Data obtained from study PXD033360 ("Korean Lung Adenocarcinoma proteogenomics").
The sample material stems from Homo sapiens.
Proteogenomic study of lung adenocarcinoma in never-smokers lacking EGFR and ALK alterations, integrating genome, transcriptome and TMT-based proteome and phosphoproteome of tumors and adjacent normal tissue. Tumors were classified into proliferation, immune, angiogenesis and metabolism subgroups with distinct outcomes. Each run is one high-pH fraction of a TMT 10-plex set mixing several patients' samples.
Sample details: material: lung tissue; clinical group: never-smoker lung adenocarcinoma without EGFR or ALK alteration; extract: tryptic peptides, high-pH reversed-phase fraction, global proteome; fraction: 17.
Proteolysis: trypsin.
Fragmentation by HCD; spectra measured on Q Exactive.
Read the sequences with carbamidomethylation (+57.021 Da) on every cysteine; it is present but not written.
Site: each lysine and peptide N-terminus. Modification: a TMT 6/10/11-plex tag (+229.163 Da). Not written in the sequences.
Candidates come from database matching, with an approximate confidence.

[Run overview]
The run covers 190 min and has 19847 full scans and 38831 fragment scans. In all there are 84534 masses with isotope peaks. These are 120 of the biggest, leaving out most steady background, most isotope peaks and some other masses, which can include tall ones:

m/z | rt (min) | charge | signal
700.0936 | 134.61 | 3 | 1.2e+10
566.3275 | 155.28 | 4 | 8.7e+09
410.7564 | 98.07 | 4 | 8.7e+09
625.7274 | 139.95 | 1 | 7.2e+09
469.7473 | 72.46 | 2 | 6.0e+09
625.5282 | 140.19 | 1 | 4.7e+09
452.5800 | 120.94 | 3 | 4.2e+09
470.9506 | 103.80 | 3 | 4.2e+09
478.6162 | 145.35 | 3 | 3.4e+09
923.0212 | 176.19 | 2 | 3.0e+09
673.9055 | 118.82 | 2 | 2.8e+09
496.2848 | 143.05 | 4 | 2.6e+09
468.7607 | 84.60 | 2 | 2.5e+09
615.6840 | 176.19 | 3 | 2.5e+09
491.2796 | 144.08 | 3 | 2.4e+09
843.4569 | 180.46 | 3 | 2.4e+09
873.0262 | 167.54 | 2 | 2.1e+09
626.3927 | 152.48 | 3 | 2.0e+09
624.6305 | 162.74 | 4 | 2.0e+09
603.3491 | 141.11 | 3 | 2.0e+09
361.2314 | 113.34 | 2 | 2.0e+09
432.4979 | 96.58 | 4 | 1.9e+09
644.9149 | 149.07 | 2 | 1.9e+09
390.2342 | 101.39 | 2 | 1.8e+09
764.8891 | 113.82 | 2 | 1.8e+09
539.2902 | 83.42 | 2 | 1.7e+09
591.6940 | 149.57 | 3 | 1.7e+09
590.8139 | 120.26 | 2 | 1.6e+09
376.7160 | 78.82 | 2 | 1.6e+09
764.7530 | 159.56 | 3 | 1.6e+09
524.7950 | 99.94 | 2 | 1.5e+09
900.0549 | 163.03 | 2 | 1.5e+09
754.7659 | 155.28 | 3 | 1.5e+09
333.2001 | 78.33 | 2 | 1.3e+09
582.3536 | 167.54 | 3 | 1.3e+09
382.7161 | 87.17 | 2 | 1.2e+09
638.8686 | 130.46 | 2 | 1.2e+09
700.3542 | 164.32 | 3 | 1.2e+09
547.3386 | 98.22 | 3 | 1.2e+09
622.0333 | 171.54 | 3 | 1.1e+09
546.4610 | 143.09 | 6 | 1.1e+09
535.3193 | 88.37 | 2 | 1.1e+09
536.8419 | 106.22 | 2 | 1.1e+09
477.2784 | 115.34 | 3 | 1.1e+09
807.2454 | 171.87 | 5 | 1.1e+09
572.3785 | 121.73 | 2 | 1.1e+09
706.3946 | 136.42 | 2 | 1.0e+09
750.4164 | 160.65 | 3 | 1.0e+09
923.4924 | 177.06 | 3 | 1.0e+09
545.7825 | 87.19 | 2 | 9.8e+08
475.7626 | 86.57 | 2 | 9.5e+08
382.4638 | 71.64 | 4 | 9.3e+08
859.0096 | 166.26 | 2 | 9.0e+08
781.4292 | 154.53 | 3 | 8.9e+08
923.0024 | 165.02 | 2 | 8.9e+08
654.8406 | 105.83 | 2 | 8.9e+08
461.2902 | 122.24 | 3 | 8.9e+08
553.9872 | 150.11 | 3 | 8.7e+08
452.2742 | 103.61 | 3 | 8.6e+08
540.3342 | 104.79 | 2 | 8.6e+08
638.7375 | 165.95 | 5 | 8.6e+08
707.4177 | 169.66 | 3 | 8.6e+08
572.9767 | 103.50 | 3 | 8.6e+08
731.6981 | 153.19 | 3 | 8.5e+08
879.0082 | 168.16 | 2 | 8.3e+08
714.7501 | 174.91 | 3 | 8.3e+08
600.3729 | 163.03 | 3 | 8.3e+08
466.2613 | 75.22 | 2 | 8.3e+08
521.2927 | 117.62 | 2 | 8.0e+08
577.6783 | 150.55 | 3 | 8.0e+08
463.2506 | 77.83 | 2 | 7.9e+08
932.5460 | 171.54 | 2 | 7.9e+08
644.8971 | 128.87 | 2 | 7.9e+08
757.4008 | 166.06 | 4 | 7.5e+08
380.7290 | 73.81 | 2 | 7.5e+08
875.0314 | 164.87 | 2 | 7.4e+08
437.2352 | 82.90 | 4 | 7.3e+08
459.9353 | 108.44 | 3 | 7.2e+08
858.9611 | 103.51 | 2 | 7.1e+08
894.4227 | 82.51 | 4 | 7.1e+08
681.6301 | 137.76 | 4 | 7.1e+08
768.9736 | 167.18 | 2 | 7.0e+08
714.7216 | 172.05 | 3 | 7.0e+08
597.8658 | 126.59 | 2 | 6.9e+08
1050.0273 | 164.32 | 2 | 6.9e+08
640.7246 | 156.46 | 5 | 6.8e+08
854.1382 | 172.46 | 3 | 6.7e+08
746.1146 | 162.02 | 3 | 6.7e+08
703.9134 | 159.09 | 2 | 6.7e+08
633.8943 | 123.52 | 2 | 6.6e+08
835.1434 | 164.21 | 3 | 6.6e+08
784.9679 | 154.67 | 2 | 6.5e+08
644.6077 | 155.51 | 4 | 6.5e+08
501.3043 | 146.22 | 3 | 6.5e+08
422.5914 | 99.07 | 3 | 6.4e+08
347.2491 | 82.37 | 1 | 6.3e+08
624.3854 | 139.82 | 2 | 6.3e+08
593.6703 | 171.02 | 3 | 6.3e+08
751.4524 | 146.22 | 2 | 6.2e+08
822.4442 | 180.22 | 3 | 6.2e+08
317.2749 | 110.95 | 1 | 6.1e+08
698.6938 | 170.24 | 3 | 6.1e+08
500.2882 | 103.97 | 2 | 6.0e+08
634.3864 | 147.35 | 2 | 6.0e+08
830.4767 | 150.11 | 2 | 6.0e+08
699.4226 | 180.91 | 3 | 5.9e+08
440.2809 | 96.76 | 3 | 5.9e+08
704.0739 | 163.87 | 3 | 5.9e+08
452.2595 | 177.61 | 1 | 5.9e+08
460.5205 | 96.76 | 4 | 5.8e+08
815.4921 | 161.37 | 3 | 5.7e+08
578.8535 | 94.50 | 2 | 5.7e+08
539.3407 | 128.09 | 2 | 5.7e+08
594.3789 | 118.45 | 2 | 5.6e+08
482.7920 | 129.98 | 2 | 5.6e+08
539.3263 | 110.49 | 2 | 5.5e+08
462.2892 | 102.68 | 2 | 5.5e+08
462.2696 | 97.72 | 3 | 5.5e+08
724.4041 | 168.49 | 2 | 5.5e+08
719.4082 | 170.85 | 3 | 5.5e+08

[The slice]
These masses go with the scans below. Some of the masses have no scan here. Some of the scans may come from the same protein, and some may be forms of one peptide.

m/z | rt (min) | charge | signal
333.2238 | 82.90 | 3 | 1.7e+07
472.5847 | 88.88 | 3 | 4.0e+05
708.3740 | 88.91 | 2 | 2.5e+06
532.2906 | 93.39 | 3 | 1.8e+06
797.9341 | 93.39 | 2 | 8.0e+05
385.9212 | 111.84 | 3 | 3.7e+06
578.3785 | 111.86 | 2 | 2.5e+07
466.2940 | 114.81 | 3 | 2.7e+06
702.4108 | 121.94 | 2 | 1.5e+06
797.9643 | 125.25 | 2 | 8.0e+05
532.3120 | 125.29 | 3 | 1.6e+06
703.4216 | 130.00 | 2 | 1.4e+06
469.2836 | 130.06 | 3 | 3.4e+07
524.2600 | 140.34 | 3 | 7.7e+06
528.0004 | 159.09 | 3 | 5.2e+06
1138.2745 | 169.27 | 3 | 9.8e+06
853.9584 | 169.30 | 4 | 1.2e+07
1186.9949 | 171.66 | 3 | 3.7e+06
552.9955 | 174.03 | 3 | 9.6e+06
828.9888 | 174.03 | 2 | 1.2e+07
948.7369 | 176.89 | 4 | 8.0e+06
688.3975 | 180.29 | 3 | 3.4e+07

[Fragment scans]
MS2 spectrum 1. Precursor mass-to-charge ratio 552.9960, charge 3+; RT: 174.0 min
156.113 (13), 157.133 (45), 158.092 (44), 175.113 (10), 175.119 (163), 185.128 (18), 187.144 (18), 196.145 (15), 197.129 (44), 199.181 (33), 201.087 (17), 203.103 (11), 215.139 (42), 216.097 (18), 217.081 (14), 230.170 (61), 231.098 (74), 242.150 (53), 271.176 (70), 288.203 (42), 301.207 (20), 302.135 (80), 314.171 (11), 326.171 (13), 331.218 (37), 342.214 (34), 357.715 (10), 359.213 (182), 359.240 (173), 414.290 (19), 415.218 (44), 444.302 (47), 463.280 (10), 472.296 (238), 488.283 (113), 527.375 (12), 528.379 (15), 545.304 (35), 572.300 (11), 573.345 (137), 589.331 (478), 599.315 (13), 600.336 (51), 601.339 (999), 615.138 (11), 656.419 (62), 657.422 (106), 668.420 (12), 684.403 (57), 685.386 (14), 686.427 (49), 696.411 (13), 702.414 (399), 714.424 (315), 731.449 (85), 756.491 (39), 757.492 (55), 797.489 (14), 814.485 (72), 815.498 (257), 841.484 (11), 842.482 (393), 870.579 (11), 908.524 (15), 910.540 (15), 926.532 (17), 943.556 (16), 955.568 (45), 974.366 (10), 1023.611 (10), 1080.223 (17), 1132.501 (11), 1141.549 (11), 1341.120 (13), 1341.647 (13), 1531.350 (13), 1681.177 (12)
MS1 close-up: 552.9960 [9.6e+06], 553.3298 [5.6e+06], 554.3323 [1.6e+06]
Peptide: ELELQILTEAIR (secure, 99%)
Source protein: Rho guanine nucleotide exchange factor 7 (ARHGEF7, Q14155)
Interpreted peaks: b3 601.339; y5 589.331; y6 702.414; b5 842.482; b4 714.424; y7 815.498; b2 472.296; b1 359.213; y3 359.240; y1 175.119; a3 573.345; y4 488.283; TEA internal 302.135; TE internal 231.098; a5 814.485; y2-NH3 271.176; cleaved tag 230.170; y6-H2O 684.403; LQ internal 242.150; a4 686.427; a2 444.302; b6 955.568; AI-CO internal 157.133; LT-H2O internal 197.129; y1-NH3 158.092; LTEA internal 415.218; y2 288.203; LT internal 215.139; a1 331.218; y3-NH3 342.214; LT-CO internal 187.144; AI internal 185.128; y8-NH3 926.532; EA internal 201.087; y8 943.556; y6-NH3 685.386; y7-H2O 797.489; b4-H2O 696.411; EAI internal 314.171; TE-CO internal 203.103; y5-NH3 572.300; y8-H2O 2+ 463.280

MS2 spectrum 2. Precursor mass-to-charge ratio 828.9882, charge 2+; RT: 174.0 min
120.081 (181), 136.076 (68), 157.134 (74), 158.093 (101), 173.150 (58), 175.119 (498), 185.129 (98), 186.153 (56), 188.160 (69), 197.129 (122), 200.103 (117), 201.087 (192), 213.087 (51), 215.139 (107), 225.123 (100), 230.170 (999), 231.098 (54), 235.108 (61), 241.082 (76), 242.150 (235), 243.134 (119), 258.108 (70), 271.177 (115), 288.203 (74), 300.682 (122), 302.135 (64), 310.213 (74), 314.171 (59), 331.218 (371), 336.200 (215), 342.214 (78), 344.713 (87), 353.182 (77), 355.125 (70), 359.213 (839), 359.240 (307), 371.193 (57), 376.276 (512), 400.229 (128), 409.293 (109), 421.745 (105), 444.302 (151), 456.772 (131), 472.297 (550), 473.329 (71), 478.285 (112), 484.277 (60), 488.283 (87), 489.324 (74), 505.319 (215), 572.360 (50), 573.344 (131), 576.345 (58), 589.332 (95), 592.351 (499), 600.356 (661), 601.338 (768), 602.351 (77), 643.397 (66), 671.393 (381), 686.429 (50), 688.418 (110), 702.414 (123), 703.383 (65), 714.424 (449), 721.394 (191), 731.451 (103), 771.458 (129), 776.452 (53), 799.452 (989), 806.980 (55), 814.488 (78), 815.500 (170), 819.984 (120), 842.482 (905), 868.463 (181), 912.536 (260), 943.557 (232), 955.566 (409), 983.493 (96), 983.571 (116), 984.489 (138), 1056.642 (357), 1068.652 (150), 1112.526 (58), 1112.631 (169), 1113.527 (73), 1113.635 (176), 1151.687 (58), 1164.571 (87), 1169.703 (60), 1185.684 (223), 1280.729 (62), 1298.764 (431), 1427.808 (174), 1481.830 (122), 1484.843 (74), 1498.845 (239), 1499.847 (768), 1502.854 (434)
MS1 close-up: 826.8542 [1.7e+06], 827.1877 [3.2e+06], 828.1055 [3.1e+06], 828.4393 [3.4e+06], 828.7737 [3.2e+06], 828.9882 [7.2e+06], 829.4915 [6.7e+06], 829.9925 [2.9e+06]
The same neutral mass as scan 1, at another charge and at about the same time. The peaks in common include scan 1's y1, y2, y3, y4, y5, y6, y7 and y8.
Peptide: ELELQILTEAIR (secure, 99%)
Source protein: Rho guanine nucleotide exchange factor 7 (ARHGEF7, Q14155)
Interpreted peaks: cleaved tag 230.170; b5 842.482; b1 359.213; b3 601.338; b2 472.297; y1 175.119; b4 714.424; b6 955.566; a1 331.218; y9 1056.642; y3 359.240; y8 943.557; y10 1185.684; y7 815.500; a2 444.302; b7 1068.652; a3 573.344; y6 702.414; p-H2O 2+ 819.984; y2-NH3 271.177; y1-NH3 158.093; y5 589.332; y4 488.283; y3-NH3 342.214; a5 814.488; ELQ-H2O internal 353.182; y2 288.203; TEA internal 302.135; b9-H2O 1280.729; b8 1169.703; LELQ internal 484.277; EAI internal 314.171; b8-H2O 1151.687; ELQ internal 371.193; a4 686.429

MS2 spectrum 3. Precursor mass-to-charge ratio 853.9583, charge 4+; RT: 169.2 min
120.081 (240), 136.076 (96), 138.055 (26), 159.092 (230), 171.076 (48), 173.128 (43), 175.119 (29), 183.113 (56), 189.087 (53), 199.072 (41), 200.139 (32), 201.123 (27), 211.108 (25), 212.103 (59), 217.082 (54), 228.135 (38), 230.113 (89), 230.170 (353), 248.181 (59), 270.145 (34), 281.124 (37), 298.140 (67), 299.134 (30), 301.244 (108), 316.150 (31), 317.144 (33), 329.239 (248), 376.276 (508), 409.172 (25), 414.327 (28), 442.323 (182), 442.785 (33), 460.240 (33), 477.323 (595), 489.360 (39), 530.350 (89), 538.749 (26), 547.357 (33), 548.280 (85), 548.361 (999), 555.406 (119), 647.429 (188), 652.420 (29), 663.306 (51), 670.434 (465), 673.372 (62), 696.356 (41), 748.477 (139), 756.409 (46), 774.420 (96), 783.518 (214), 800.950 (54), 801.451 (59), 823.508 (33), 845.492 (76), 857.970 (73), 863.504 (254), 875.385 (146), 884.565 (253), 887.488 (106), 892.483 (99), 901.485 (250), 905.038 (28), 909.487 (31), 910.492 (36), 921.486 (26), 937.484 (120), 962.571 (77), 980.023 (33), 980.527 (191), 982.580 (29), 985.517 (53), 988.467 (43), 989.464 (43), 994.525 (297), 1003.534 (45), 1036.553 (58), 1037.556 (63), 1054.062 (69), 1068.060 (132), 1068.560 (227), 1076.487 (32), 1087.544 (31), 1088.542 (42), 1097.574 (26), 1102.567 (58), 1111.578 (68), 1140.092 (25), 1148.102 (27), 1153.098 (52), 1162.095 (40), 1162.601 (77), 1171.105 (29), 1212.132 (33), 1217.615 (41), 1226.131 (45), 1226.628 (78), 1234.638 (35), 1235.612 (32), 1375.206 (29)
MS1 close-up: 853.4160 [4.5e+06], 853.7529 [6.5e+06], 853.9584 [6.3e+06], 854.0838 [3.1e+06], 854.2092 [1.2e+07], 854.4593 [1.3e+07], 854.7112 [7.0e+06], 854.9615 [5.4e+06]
Peptide: VILDLTPNYRGENSWFSTQVDTVATK (secure, 99%)
Source protein: Amino acid transporter heavy chain SLC3A2 (SLC3A2, P08195)
Interpreted peaks: y3 548.361; y2 477.323; y1 376.276; b4 670.434; cleaved tag 230.170; b15 2+ 994.525; y6 863.504; b6 884.565; b14 2+ 901.485; b1 329.239; Imm-F 120.081; Imm-W 159.092; b16 2+ isotope 1068.560; b5 783.518; y4 647.429; b2 442.323; y5 748.477; b16 2+ 1068.060; b3 555.406; a1 301.244; b14-H2O 2+ 892.483; Imm-Y 136.076; TQ internal 230.113; y3-H2O 530.350; b19 2+ isotope 1226.628; b18 2+ isotope 1162.601; y7 962.571; y6-H2O 845.492; b13 2+ 857.970; b17 2+ 1111.578; VDT-H2O internal 298.140; PN internal 212.103; b12 2+ isotope 801.451; b17-H2O 2+ 1102.567; TV-H2O internal 183.113; b12 2+ 800.950; DT internal 217.082; b15-H2O 2+ 985.517; ST internal 189.087; b18-H2O 2+ 1153.098; ST-H2O internal 171.076; b19 2+ 1226.131; TV-CO internal 173.128; DT-H2O internal 199.072; b19-NH3 2+ 1217.615; b18 2+ 1162.095; QV internal 228.135; STQ internal 317.144; QV-CO internal 200.139; VDT internal 316.150; STQ-H2O internal 299.134; b4-H2O 652.420; a2 414.327; TV internal 201.123

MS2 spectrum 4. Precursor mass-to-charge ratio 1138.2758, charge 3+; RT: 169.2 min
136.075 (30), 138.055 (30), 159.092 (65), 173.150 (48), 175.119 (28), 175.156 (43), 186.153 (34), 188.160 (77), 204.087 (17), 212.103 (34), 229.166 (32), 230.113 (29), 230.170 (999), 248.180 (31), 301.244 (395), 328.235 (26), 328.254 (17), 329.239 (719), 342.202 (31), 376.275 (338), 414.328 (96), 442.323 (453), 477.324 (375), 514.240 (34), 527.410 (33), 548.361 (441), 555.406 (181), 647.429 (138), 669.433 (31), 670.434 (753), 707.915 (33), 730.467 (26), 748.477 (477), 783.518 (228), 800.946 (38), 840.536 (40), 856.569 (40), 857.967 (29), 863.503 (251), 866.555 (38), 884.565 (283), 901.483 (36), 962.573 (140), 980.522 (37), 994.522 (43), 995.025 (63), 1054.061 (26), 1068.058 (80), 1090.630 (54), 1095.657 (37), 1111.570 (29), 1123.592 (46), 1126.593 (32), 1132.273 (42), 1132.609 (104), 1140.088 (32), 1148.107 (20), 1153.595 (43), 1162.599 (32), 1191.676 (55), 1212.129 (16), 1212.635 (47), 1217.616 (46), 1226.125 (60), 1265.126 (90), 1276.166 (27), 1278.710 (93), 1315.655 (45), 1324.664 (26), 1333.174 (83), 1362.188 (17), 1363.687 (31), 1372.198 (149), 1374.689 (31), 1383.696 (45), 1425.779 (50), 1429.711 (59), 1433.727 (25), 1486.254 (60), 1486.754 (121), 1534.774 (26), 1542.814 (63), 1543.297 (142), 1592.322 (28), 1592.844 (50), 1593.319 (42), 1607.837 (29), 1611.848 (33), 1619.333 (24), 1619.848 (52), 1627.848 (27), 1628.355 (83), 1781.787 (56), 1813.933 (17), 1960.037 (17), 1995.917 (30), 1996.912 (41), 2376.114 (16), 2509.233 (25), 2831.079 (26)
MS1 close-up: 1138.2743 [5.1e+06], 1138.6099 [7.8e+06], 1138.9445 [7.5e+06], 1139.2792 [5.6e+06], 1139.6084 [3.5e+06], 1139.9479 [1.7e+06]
The same neutral mass as scan 3, in a different charge state and at about the same time. The peaks in common include scan 3's b19 2+, y1, y2, y3, y4, y5, y6 and y7.
Peptide: VILDLTPNYRGENSWFSTQVDTVATK (secure, 99%)
Source protein: Amino acid transporter heavy chain SLC3A2 (SLC3A2, P08195)
Interpreted peaks: cleaved tag 230.170; b4 670.434; b1 329.239; y5 748.477; b2 442.323; y3 548.361; a1 301.244; y2 477.324; y1 376.275; b6 884.565; y6 863.503; b5 783.518; b3 555.406; y22 2+ 1372.198; y7 962.573; y4 647.429; y24 2+ isotope 1486.754; p-NH3 3+ 1132.609; a2 414.328; y10 1278.710; y20 2+ 1265.126; b21 2+ 1333.174; b16 2+ 1068.058; Imm-W 159.092; b15 2+ isotope 995.025; y24 2+ 1486.254; b19 2+ 1226.125; y23 2+ 1429.711; y9 1191.676; y8 1090.630; y11 1425.779; b19-NH3 2+ 1217.616; y21 2+ 1315.655; b22 2+ 1383.696; b18-NH3 2+ 1153.595; b15 2+ 994.522; p-H2O 3+ 1132.273; a6 856.569; b12 2+ 800.946; b6-H2O 866.555; b8 1095.657; b14 2+ 901.483; PN internal 212.103; a3 527.410; y12 1611.848; b10 2+ 707.915; ILD internal 342.202; b22-H2O 2+ 1374.689; y22-NH3 2+ 1363.687; Imm-Y 136.075; b17 2+ 1111.570; b13 2+ 857.967; TQ internal 230.113; b21-NH3 2+ 1324.664; y5-H2O 730.467

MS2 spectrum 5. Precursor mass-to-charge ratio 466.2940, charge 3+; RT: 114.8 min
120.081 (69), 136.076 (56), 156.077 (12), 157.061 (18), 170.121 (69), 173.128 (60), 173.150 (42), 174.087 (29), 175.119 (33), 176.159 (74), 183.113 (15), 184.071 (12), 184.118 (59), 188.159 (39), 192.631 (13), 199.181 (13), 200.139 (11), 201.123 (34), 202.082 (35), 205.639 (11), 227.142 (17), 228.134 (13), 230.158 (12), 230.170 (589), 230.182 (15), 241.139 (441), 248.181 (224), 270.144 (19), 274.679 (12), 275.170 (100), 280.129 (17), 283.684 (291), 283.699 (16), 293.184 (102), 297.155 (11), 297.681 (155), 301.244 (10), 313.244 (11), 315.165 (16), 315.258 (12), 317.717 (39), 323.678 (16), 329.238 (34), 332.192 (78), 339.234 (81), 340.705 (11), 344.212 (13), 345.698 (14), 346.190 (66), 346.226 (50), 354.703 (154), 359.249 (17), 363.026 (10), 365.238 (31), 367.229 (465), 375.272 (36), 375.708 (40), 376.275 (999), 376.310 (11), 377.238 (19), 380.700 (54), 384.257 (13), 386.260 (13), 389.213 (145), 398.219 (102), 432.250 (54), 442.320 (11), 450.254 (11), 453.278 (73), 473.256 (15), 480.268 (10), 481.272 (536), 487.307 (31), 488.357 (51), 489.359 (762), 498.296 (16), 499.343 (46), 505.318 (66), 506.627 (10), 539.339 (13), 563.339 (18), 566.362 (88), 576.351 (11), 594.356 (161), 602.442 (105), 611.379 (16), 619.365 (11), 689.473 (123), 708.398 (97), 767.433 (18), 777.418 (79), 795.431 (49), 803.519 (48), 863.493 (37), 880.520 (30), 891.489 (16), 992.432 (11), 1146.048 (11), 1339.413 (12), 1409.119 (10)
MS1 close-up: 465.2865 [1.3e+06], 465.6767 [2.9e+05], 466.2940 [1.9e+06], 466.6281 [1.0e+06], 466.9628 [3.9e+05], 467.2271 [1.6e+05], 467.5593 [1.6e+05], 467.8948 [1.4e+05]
Peptide: HNLNSLIK (secure, 99%)
Source protein: HLA class II histocompatibility antigen, DQ alpha 1 chain (HLA-DQA1, P01909)
Interpreted peaks: y1 376.275; y2 489.359; cleaved tag 230.170; b2 481.272; b1 367.229; b2 2+ 241.139; b3 594.356; b3 2+ 297.681; b4 2+ 354.703; b5-H2O 2+ 389.213; y4 689.473; y3 602.442; b5 2+ 398.219; b4 708.398; a3 566.362; a1 339.234; b5-H2O 777.418; a2 453.278; b4-NH3 2+ 346.190; SL-CO internal 173.128; b1 2+ 184.118; b5 795.431; y5 803.519; NS internal 202.082; SL internal 201.123; NS-CO internal 174.087; a5 767.433; y1-NH3 359.249; LNS internal 315.165; b6-NH3 891.489; SL-H2O internal 183.113; b4-H2O 2+ 345.698; NL internal 228.134; NS-H2O internal 184.071; LNS-H2O internal 297.155; NL-CO internal 200.139

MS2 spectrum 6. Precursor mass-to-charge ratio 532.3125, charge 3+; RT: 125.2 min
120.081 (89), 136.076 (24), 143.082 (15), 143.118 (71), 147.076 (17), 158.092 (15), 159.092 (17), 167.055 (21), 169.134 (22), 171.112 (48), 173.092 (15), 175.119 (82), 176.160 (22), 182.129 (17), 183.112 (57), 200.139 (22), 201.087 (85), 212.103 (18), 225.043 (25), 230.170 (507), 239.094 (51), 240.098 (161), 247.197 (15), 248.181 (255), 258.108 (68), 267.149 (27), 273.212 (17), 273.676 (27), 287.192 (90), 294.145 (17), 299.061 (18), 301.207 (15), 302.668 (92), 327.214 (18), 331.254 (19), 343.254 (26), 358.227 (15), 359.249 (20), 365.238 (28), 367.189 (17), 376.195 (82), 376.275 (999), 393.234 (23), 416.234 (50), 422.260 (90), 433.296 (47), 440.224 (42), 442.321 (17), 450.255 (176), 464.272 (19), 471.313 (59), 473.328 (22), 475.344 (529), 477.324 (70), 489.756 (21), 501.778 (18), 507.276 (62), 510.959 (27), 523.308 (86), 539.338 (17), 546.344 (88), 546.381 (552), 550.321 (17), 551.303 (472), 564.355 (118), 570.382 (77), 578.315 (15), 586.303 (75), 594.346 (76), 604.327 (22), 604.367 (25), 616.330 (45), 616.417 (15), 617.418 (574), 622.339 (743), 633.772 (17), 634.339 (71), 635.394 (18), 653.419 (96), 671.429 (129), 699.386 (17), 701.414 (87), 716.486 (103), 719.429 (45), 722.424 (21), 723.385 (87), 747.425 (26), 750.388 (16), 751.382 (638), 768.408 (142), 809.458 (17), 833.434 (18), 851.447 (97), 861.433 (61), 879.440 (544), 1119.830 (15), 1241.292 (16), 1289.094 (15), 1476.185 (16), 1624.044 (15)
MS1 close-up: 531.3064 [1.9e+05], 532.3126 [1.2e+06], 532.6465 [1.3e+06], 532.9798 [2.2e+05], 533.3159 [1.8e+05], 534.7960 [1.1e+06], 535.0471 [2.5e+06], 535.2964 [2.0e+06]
Peptide: GYTAEQVAAVK (secure, 99%)
Source protein: DnaJ homolog subfamily B member 12 (DNAJB12, Q9NXW2)
Interpreted peaks: y1 376.275; b4 622.339; b5 751.382; y4 617.418; y3 546.381; b6 879.440; y2 475.344; cleaved tag 230.170; b3 551.303; b2 450.255; EQ-H2O internal 240.098; y5 716.486; a6 851.447; a2 422.260; b1 287.192; a5 723.385; a3 523.308; AE internal 201.087; a4 594.346; VA-CO internal 143.118; EQ internal 258.108; b6-H2O 861.433; VA internal 171.112; Imm-Y 136.076; b4-H2O 604.327; y1-NH3 359.249; TA internal 173.092; AA internal 143.082

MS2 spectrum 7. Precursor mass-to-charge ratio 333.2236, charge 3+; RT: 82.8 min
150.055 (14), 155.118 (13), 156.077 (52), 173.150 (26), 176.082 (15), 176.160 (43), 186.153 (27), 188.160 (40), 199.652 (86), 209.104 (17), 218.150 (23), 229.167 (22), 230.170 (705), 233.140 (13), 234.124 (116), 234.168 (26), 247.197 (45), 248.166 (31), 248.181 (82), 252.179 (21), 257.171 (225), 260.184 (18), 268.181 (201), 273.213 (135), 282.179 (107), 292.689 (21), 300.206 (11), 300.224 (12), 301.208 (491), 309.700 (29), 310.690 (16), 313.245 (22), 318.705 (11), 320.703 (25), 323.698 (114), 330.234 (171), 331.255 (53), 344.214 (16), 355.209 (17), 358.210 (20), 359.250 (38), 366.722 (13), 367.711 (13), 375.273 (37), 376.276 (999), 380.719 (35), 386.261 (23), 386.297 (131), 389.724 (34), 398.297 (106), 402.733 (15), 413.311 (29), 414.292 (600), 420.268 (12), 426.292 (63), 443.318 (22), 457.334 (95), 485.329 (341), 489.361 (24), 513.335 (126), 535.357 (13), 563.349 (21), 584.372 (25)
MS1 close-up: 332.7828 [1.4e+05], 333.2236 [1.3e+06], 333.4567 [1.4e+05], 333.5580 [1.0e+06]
Peptide: no peptide assigned

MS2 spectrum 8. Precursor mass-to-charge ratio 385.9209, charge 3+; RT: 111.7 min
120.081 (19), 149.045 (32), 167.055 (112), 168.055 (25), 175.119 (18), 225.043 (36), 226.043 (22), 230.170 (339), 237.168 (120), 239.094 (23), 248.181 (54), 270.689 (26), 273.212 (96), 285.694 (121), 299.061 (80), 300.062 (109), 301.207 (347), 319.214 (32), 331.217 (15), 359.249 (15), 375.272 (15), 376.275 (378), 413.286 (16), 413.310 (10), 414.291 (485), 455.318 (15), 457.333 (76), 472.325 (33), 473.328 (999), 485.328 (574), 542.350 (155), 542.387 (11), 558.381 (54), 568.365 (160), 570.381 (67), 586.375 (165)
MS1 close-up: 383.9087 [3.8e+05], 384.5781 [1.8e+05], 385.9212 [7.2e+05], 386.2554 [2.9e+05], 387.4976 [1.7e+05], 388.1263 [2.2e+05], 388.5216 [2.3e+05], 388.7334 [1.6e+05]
Peptide: ALATPPK (secure, 98%)
Source protein: PDZ and LIM domain protein 2 (PDLIM2, Q96JY6)
Interpreted peaks: y2 473.328; b3 485.328; b2 414.291; y1 376.275; b1 301.207; cleaved tag 230.170; b4 586.375; b4-H2O 568.365; y3 2+ 285.694; y2 2+ 237.168; a1 273.212; a3 457.333; y3 570.381; a4 558.381; y2-H2O 455.318; y1-NH3 359.249

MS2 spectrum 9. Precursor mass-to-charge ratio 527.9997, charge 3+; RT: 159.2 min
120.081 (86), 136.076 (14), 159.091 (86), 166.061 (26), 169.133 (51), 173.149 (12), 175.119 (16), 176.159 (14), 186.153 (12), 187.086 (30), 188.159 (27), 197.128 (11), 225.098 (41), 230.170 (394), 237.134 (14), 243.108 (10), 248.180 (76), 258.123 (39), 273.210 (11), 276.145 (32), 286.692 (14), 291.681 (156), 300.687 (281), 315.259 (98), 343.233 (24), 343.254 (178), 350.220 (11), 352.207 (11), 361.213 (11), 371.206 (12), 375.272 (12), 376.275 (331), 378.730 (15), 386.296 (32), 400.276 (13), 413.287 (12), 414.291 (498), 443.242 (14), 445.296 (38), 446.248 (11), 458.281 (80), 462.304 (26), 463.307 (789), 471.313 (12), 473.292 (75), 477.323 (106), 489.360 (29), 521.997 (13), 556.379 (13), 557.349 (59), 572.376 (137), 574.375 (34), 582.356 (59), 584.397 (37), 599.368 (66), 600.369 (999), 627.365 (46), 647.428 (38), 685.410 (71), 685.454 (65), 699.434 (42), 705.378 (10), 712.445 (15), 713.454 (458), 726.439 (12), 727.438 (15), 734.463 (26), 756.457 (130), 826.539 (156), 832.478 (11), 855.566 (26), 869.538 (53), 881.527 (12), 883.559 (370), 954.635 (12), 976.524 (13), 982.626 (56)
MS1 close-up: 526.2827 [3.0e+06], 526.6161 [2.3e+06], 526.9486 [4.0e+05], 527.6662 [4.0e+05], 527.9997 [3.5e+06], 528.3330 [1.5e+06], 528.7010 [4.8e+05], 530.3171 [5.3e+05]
Peptide: IAWILGVHSK (secure, 99%)
Source protein: E3 ubiquitin-protein ligase TRIM22 (TRIM22, Q8IYM9)
Interpreted peaks: b3 600.369; y2 463.307; b2 414.291; b4 713.454; cleaved tag 230.170; b6 883.559; y1 376.275; y3 2+ 300.687; b1 343.254; b5 826.539; y3-H2O 2+ 291.681; a3 572.376; y5 756.457; a1 315.259; Imm-W 159.091; a4 685.454; b3-H2O 582.356; b7 982.626; y6 869.538; y4 699.434; HS internal 225.098; AW internal 258.123; y2-H2O 445.296; a2 386.296; a6 855.566; y5 2+ 378.730; VH internal 237.134; p-H2O 3+ 521.997; a7 954.635; AWI internal 371.206; y4 2+ 350.220

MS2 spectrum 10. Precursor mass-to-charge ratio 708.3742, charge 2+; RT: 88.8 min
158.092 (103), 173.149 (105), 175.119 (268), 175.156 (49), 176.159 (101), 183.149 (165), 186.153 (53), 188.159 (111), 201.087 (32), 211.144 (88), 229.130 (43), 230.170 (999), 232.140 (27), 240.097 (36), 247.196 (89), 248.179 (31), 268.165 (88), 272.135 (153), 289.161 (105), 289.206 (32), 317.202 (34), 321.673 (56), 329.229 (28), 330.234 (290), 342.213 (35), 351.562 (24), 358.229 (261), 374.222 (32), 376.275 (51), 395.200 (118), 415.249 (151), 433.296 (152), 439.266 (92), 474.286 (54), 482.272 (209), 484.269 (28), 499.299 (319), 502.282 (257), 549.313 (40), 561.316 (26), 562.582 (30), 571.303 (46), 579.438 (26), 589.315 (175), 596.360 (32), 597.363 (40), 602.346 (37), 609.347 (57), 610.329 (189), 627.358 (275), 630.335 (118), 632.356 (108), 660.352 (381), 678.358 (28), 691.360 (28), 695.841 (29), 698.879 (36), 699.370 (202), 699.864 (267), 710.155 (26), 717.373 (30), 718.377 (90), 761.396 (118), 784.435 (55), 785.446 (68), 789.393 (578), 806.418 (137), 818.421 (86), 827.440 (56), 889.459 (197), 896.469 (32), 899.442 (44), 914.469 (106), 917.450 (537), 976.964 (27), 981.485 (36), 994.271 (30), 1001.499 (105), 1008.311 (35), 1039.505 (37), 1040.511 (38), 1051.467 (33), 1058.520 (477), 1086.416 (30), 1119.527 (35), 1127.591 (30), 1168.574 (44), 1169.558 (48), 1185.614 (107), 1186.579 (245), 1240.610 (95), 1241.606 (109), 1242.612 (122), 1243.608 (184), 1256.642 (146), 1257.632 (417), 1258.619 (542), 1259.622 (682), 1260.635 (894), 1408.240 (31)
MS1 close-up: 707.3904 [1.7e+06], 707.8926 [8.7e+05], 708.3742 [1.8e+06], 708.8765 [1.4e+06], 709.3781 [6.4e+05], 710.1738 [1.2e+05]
Peptide: QGSSAEQPLGGR (secure, 99%)
Source protein: Tensin-3 (TNS3, Q68CZ2)
Interpreted peaks: cleaved tag 230.170; b6 789.393; b7 917.450; y11 1058.520; b5 660.352; y5 499.299; a1 330.234; y6 627.358; y1 175.119; p-NH3 2+ 699.864; b1 358.229; b3 502.282; y5-NH3 482.272; p-H2O 2+ 699.370; a7 889.459; y6-NH3 610.329; b4 589.315; PL-CO internal 183.149; y3-NH3 272.135; b2 415.249; a6 761.396; a5 632.356; y9 914.469; y3 289.161; y10 1001.499; y1-NH3 158.092; PLG internal 268.165; PL internal 211.144; y8 827.440; a3 474.286; b4-H2O 571.303; b7-H2O 899.442; y11-H2O 1040.511; AE internal 201.087; b9 1127.591; b3-H2O 484.269; y2 232.140; a4 561.316

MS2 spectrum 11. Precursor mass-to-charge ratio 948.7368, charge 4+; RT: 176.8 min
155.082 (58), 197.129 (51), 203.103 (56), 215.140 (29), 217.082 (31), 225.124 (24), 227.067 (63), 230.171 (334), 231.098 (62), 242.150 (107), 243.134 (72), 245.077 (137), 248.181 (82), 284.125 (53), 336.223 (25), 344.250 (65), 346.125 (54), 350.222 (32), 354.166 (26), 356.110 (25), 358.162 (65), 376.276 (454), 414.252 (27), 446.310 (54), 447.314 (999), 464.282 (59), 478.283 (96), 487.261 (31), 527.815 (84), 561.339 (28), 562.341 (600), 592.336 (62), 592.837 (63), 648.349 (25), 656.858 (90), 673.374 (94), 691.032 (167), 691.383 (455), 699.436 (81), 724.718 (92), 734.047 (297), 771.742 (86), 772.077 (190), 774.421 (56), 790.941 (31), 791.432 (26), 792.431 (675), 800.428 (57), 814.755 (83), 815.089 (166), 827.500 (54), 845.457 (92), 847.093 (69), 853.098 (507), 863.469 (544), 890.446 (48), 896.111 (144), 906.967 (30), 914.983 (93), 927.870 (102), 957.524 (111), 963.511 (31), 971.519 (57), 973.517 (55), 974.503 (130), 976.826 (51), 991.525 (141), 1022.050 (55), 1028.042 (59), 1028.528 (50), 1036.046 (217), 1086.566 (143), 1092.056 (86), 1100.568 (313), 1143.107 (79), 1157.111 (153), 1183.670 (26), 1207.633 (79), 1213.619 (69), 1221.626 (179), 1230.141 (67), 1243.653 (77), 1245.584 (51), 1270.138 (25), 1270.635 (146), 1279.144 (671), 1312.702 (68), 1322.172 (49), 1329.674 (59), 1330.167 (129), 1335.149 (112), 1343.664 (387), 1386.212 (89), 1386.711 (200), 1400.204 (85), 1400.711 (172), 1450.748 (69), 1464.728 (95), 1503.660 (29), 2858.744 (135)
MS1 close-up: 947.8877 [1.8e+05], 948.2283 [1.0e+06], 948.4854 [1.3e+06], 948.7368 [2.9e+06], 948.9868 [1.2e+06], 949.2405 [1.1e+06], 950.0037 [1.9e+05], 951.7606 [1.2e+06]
Peptide: RALEQQVEEMRTQLEELEDELQATEDAK at M+2 (secure, 99%)
Source protein: Myosin-10 (MYH10, P35580)
Interpreted peaks: y2 447.314; y5 792.431; b19 2+ 1279.144; y3 562.341; y6 863.469; b19 3+ 853.098; y4 691.383; y1 376.276; b20 2+ 1343.664; cleaved tag 230.171; b16 2+ 1100.568; b16 3+ 734.047; b15 2+ 1036.046; b17 3+ isotope 772.077; b18 2+ 1221.626; b21 2+ isotope 1400.711; b15 3+ 691.032; b18 3+ isotope 815.089; b17 2+ 1157.111; b19-NH3 2+ 1270.635; b20 3+ 896.111; y7 991.525; ED internal 245.077; y7-NH3 974.503; b20-NH3 2+ 1335.149; QL internal 242.150; b6 2+ 478.283; y4-H2O 673.374; b13 2+ 914.983; y6-H2O 845.457; b9 2+ 656.858; b17 3+ 771.742; b16-NH3 2+ 1092.056; b21 2+ 1400.204; b7 2+ 527.815; b18 3+ 814.755; b4 699.436; LE internal 243.134; b9 1312.702; VEE internal 358.162; ED-H2O internal 227.067; b8 2+ isotope 592.837; b8 2+ 592.336; TE internal 231.098; b14 2+ 971.519; b11 2+ 800.428; y5-H2O 774.421; TE-CO internal 203.103; y7-H2O 973.517; TED internal 346.125; b5 827.500; b4 2+ 350.222; ED-CO internal 217.082; y7-H2O 2+ 487.261; LE-CO internal 215.140; b5 2+ 414.252; b8 1183.670; b19-H2O 2+ 1270.138; b9-NH3 2+ 648.349; LE-H2O internal 225.124

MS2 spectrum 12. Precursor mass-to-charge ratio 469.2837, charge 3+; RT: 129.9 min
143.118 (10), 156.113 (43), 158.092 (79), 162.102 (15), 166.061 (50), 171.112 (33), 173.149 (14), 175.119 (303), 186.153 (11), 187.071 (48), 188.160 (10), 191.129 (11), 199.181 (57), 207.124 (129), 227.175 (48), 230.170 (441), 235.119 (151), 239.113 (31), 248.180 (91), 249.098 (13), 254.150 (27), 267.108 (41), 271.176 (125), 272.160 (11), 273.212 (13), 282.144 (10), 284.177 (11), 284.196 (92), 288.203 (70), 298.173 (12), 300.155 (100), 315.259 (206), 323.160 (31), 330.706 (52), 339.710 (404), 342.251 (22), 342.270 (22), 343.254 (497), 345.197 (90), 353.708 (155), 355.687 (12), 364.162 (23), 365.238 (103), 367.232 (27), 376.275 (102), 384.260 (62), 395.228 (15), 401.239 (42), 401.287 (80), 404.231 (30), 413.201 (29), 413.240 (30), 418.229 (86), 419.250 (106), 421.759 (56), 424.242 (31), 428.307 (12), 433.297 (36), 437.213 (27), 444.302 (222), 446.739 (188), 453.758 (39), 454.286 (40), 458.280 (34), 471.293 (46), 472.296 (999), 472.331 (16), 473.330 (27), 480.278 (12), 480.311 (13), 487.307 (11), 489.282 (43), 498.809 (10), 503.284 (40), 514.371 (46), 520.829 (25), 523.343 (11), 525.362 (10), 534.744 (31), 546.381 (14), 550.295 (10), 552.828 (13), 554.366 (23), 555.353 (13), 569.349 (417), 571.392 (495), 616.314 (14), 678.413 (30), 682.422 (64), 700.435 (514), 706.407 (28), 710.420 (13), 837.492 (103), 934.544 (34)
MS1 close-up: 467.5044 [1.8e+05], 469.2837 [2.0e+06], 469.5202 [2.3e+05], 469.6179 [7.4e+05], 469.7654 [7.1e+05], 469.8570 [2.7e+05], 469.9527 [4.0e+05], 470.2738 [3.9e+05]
Peptide: LEPHEGLLLR (secure, 99%)
Source protein: Amino acid transporter heavy chain SLC3A2 (SLC3A2, P08195)
Interpreted peaks: b2 472.296; y6 700.435; b1 343.254; y5 571.392; cleaved tag 230.170; b3 569.349; y1 175.119; a2 444.302; a1 315.259; b6 2+ 446.739; b4 2+ 353.708; PH internal 235.119; PH-CO internal 207.124; y2-NH3 271.176; y7 2+ 419.250; y7 837.492; EGL internal 300.155; GLL internal 284.196; b5 2+ 418.229; y3 401.287; y1-NH3 158.092; y2 288.203; y6-H2O 682.422; y3-NH3 384.260; LL-CO internal 199.181; LL internal 227.175; EG internal 187.071; y4 514.371; HE internal 267.108; b7 2+ 503.284; b2-H2O 454.286; y8 934.544; GL internal 171.112; HE-CO internal 239.113; EGLL internal 413.240; a4 678.413; b4 706.407; HEGL internal 437.213; EPH internal 364.162; y5-NH3 554.366; HE-H2O internal 249.098; GL-CO internal 143.118; EGL-H2O internal 282.144

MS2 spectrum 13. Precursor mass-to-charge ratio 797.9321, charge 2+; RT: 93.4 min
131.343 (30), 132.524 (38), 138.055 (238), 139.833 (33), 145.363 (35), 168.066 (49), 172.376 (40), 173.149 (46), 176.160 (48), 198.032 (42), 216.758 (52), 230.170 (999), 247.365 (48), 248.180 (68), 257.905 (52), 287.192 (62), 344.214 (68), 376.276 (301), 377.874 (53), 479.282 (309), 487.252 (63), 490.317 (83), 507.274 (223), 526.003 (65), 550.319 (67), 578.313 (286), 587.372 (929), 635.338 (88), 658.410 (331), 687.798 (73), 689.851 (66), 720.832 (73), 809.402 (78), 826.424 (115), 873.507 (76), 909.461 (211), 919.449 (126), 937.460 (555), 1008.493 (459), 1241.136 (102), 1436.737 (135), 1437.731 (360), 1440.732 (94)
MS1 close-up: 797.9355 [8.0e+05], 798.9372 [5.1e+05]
Peptide: GGYAGSSQAPNK (secure, 99%)
Source protein: Ubiquitin-associated protein 2 (UBAP2, Q5T6F2)
Interpreted peaks: cleaved tag 230.170; y3 587.372; b8 937.460; b9 1008.493; y4 658.410; a3 479.282; y1 376.276; b4 578.313; b3 507.274; a8 909.461; b8-H2O 919.449; b5 635.338; y2 490.317; b7 809.402; y6 873.507; b2 344.214; a4 550.319; b1 287.192

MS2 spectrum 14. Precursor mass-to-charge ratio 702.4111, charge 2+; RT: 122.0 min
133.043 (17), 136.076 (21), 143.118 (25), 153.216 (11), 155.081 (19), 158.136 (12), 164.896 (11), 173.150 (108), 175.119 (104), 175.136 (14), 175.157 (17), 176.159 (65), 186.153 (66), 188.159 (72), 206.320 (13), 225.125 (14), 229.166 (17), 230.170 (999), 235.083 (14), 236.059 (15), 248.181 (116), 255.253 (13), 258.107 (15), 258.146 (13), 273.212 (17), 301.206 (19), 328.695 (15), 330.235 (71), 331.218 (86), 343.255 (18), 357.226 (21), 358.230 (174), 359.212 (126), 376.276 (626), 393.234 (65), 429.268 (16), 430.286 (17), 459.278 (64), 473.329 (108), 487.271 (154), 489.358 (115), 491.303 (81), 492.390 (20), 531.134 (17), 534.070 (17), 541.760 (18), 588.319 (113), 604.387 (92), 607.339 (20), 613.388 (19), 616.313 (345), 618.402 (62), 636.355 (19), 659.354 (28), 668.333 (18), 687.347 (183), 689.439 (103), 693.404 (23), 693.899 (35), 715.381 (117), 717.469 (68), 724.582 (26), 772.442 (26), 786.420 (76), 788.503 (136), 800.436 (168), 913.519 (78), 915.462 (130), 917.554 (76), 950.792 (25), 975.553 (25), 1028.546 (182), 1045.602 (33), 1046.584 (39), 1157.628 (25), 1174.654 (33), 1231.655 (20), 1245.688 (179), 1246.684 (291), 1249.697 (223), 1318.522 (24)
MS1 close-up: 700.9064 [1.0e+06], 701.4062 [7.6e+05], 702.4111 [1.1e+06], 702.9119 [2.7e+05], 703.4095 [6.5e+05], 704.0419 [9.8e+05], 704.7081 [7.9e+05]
Peptide: EQEVAELK (secure, 99%)
Source protein: Myosin-10 (MYH10, P35580) (or a close relative)
Interpreted peaks: cleaved tag 230.170; y1 376.276; b3 616.313; b7 1028.546; b2 487.271; y5 788.503; b6 915.462; b1 359.212; b4 715.381; y2 489.358; a3 588.319; y4 689.439; a1 331.218; b5 786.420; y6 917.554; y6 2+ 459.278; y3 618.402; p-NH3 2+ 693.899; y7 1045.602; p-H2O 2+ 693.404

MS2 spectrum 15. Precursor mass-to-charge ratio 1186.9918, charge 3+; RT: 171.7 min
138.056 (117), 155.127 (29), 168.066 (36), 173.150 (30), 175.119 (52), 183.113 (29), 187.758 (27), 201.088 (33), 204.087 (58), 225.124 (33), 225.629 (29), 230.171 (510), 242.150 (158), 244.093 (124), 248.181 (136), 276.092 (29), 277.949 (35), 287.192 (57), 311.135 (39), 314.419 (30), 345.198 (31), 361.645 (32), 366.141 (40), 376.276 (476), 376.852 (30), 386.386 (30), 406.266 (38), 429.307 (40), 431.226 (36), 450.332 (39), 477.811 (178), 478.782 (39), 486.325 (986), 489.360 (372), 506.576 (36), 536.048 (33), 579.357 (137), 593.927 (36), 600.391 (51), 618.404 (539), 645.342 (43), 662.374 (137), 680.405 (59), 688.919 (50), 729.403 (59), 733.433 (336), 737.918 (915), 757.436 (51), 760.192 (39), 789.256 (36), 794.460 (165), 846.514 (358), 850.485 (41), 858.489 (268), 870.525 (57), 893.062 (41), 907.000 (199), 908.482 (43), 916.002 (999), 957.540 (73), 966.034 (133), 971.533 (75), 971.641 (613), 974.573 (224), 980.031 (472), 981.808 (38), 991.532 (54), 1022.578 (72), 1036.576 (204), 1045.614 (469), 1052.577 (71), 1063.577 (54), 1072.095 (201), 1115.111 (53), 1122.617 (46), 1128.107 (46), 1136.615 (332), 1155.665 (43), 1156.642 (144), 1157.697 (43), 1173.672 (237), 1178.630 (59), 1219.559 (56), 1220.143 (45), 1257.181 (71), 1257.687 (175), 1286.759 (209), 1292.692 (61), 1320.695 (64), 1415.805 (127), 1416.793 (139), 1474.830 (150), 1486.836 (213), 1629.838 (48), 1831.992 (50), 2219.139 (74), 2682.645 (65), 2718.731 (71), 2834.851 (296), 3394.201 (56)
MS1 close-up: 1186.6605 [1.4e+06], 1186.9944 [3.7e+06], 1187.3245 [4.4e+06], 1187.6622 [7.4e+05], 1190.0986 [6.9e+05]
Peptide: RKLDGETTDLQDQIAELQAQIDELK at M+1 (secure, 99%)
Source protein: Myosin-10 (MYH10, P35580)
Interpreted peaks: b12 2+ 916.002; b4 2+ 486.325; b9 2+ 737.918; b4 971.641; y3 618.404; cleaved tag 230.171; y1 376.276; b13 2+ 980.031; y7 1045.614; y2 489.360; y5 846.514; y4 733.433; b16 2+ 1136.615; b11 2+ 858.489; y8 1173.672; y6 974.573; y11 1486.836; y9 1286.759; b14 2+ 1036.576; b15 2+ 1072.095; b12-H2O 2+ 907.000; b4-NH3 2+ 477.811; b18 2+ isotope 1257.687; b10 2+ 794.460; LQ internal 242.150; b9 1474.830; y8-NH3 1156.642; b6 2+ 579.357; y10 1415.805; QD internal 244.093; y6-NH3 957.540; b18 2+ 1257.181; b8 2+ 680.405; b9-NH3 2+ 729.403; b15-NH3 2+ 1063.577; y3-H2O 600.391; b16-NH3 2+ 1128.107; b6 1157.697; y8-H2O 1155.665; y6-H2O 2+ 478.782; AE internal 201.088

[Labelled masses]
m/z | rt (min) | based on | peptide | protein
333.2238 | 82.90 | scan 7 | no label | -
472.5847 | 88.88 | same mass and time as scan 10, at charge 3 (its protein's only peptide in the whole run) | QGSSAEQPLGGR | TNS3 (rests on one peptide)
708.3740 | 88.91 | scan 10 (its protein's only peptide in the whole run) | QGSSAEQPLGGR | TNS3 (rests on one peptide)
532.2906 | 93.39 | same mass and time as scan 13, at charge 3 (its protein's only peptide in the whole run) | GGYAGSSQAPNK | UBAP2 (rests on one peptide)
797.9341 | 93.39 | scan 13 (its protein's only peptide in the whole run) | GGYAGSSQAPNK | UBAP2 (rests on one peptide)
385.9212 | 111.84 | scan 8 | ALATPPK | PDLIM2
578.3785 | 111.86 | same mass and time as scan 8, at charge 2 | ALATPPK | PDLIM2
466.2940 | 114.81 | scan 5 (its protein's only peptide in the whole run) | HNLNSLIK | HLA-DQA1 (rests on one peptide)
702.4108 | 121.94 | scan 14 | EQEVAELK | MYH10 (or a close relative)
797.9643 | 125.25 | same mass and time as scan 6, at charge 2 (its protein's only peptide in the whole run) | GYTAEQVAAVK | DNAJB12 (rests on one peptide)
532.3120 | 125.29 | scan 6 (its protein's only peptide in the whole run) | GYTAEQVAAVK | DNAJB12 (rests on one peptide)
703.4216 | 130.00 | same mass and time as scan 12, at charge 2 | LEPHEGLLLR | SLC3A2
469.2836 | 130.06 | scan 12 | LEPHEGLLLR | SLC3A2
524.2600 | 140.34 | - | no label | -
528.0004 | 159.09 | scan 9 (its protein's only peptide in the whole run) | IAWILGVHSK | TRIM22 (rests on one peptide)
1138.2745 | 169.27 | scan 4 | VILDLTPNYRGENSWFSTQVDTVATK | SLC3A2
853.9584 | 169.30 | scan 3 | VILDLTPNYRGENSWFSTQVDTVATK | SLC3A2
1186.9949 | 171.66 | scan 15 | RKLDGETTDLQDQIAELQAQIDELK at M+1 | MYH10
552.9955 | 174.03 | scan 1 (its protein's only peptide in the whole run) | ELELQILTEAIR | ARHGEF7 (rests on one peptide)
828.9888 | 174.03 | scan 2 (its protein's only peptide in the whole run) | ELELQILTEAIR | ARHGEF7 (rests on one peptide)
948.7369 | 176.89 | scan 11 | RALEQQVEEMRTQLEELEDELQATEDAK at M+2 | MYH10
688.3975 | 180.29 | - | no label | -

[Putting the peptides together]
- Scans 3, 4 and 12: 2 peptides of Amino acid transporter heavy chain SLC3A2 (SLC3A2, P08195). These scans cover residues 304-329 and 616-625 of its 630 residues.
- Scans 11, 14 and 15: 3 peptides of Myosin-10 (MYH10, P35580). These scans cover residues 1058-1082, 1173-1180 and 1535-1562 of its 1976 residues. 1 of the peptides could also come from a close relative.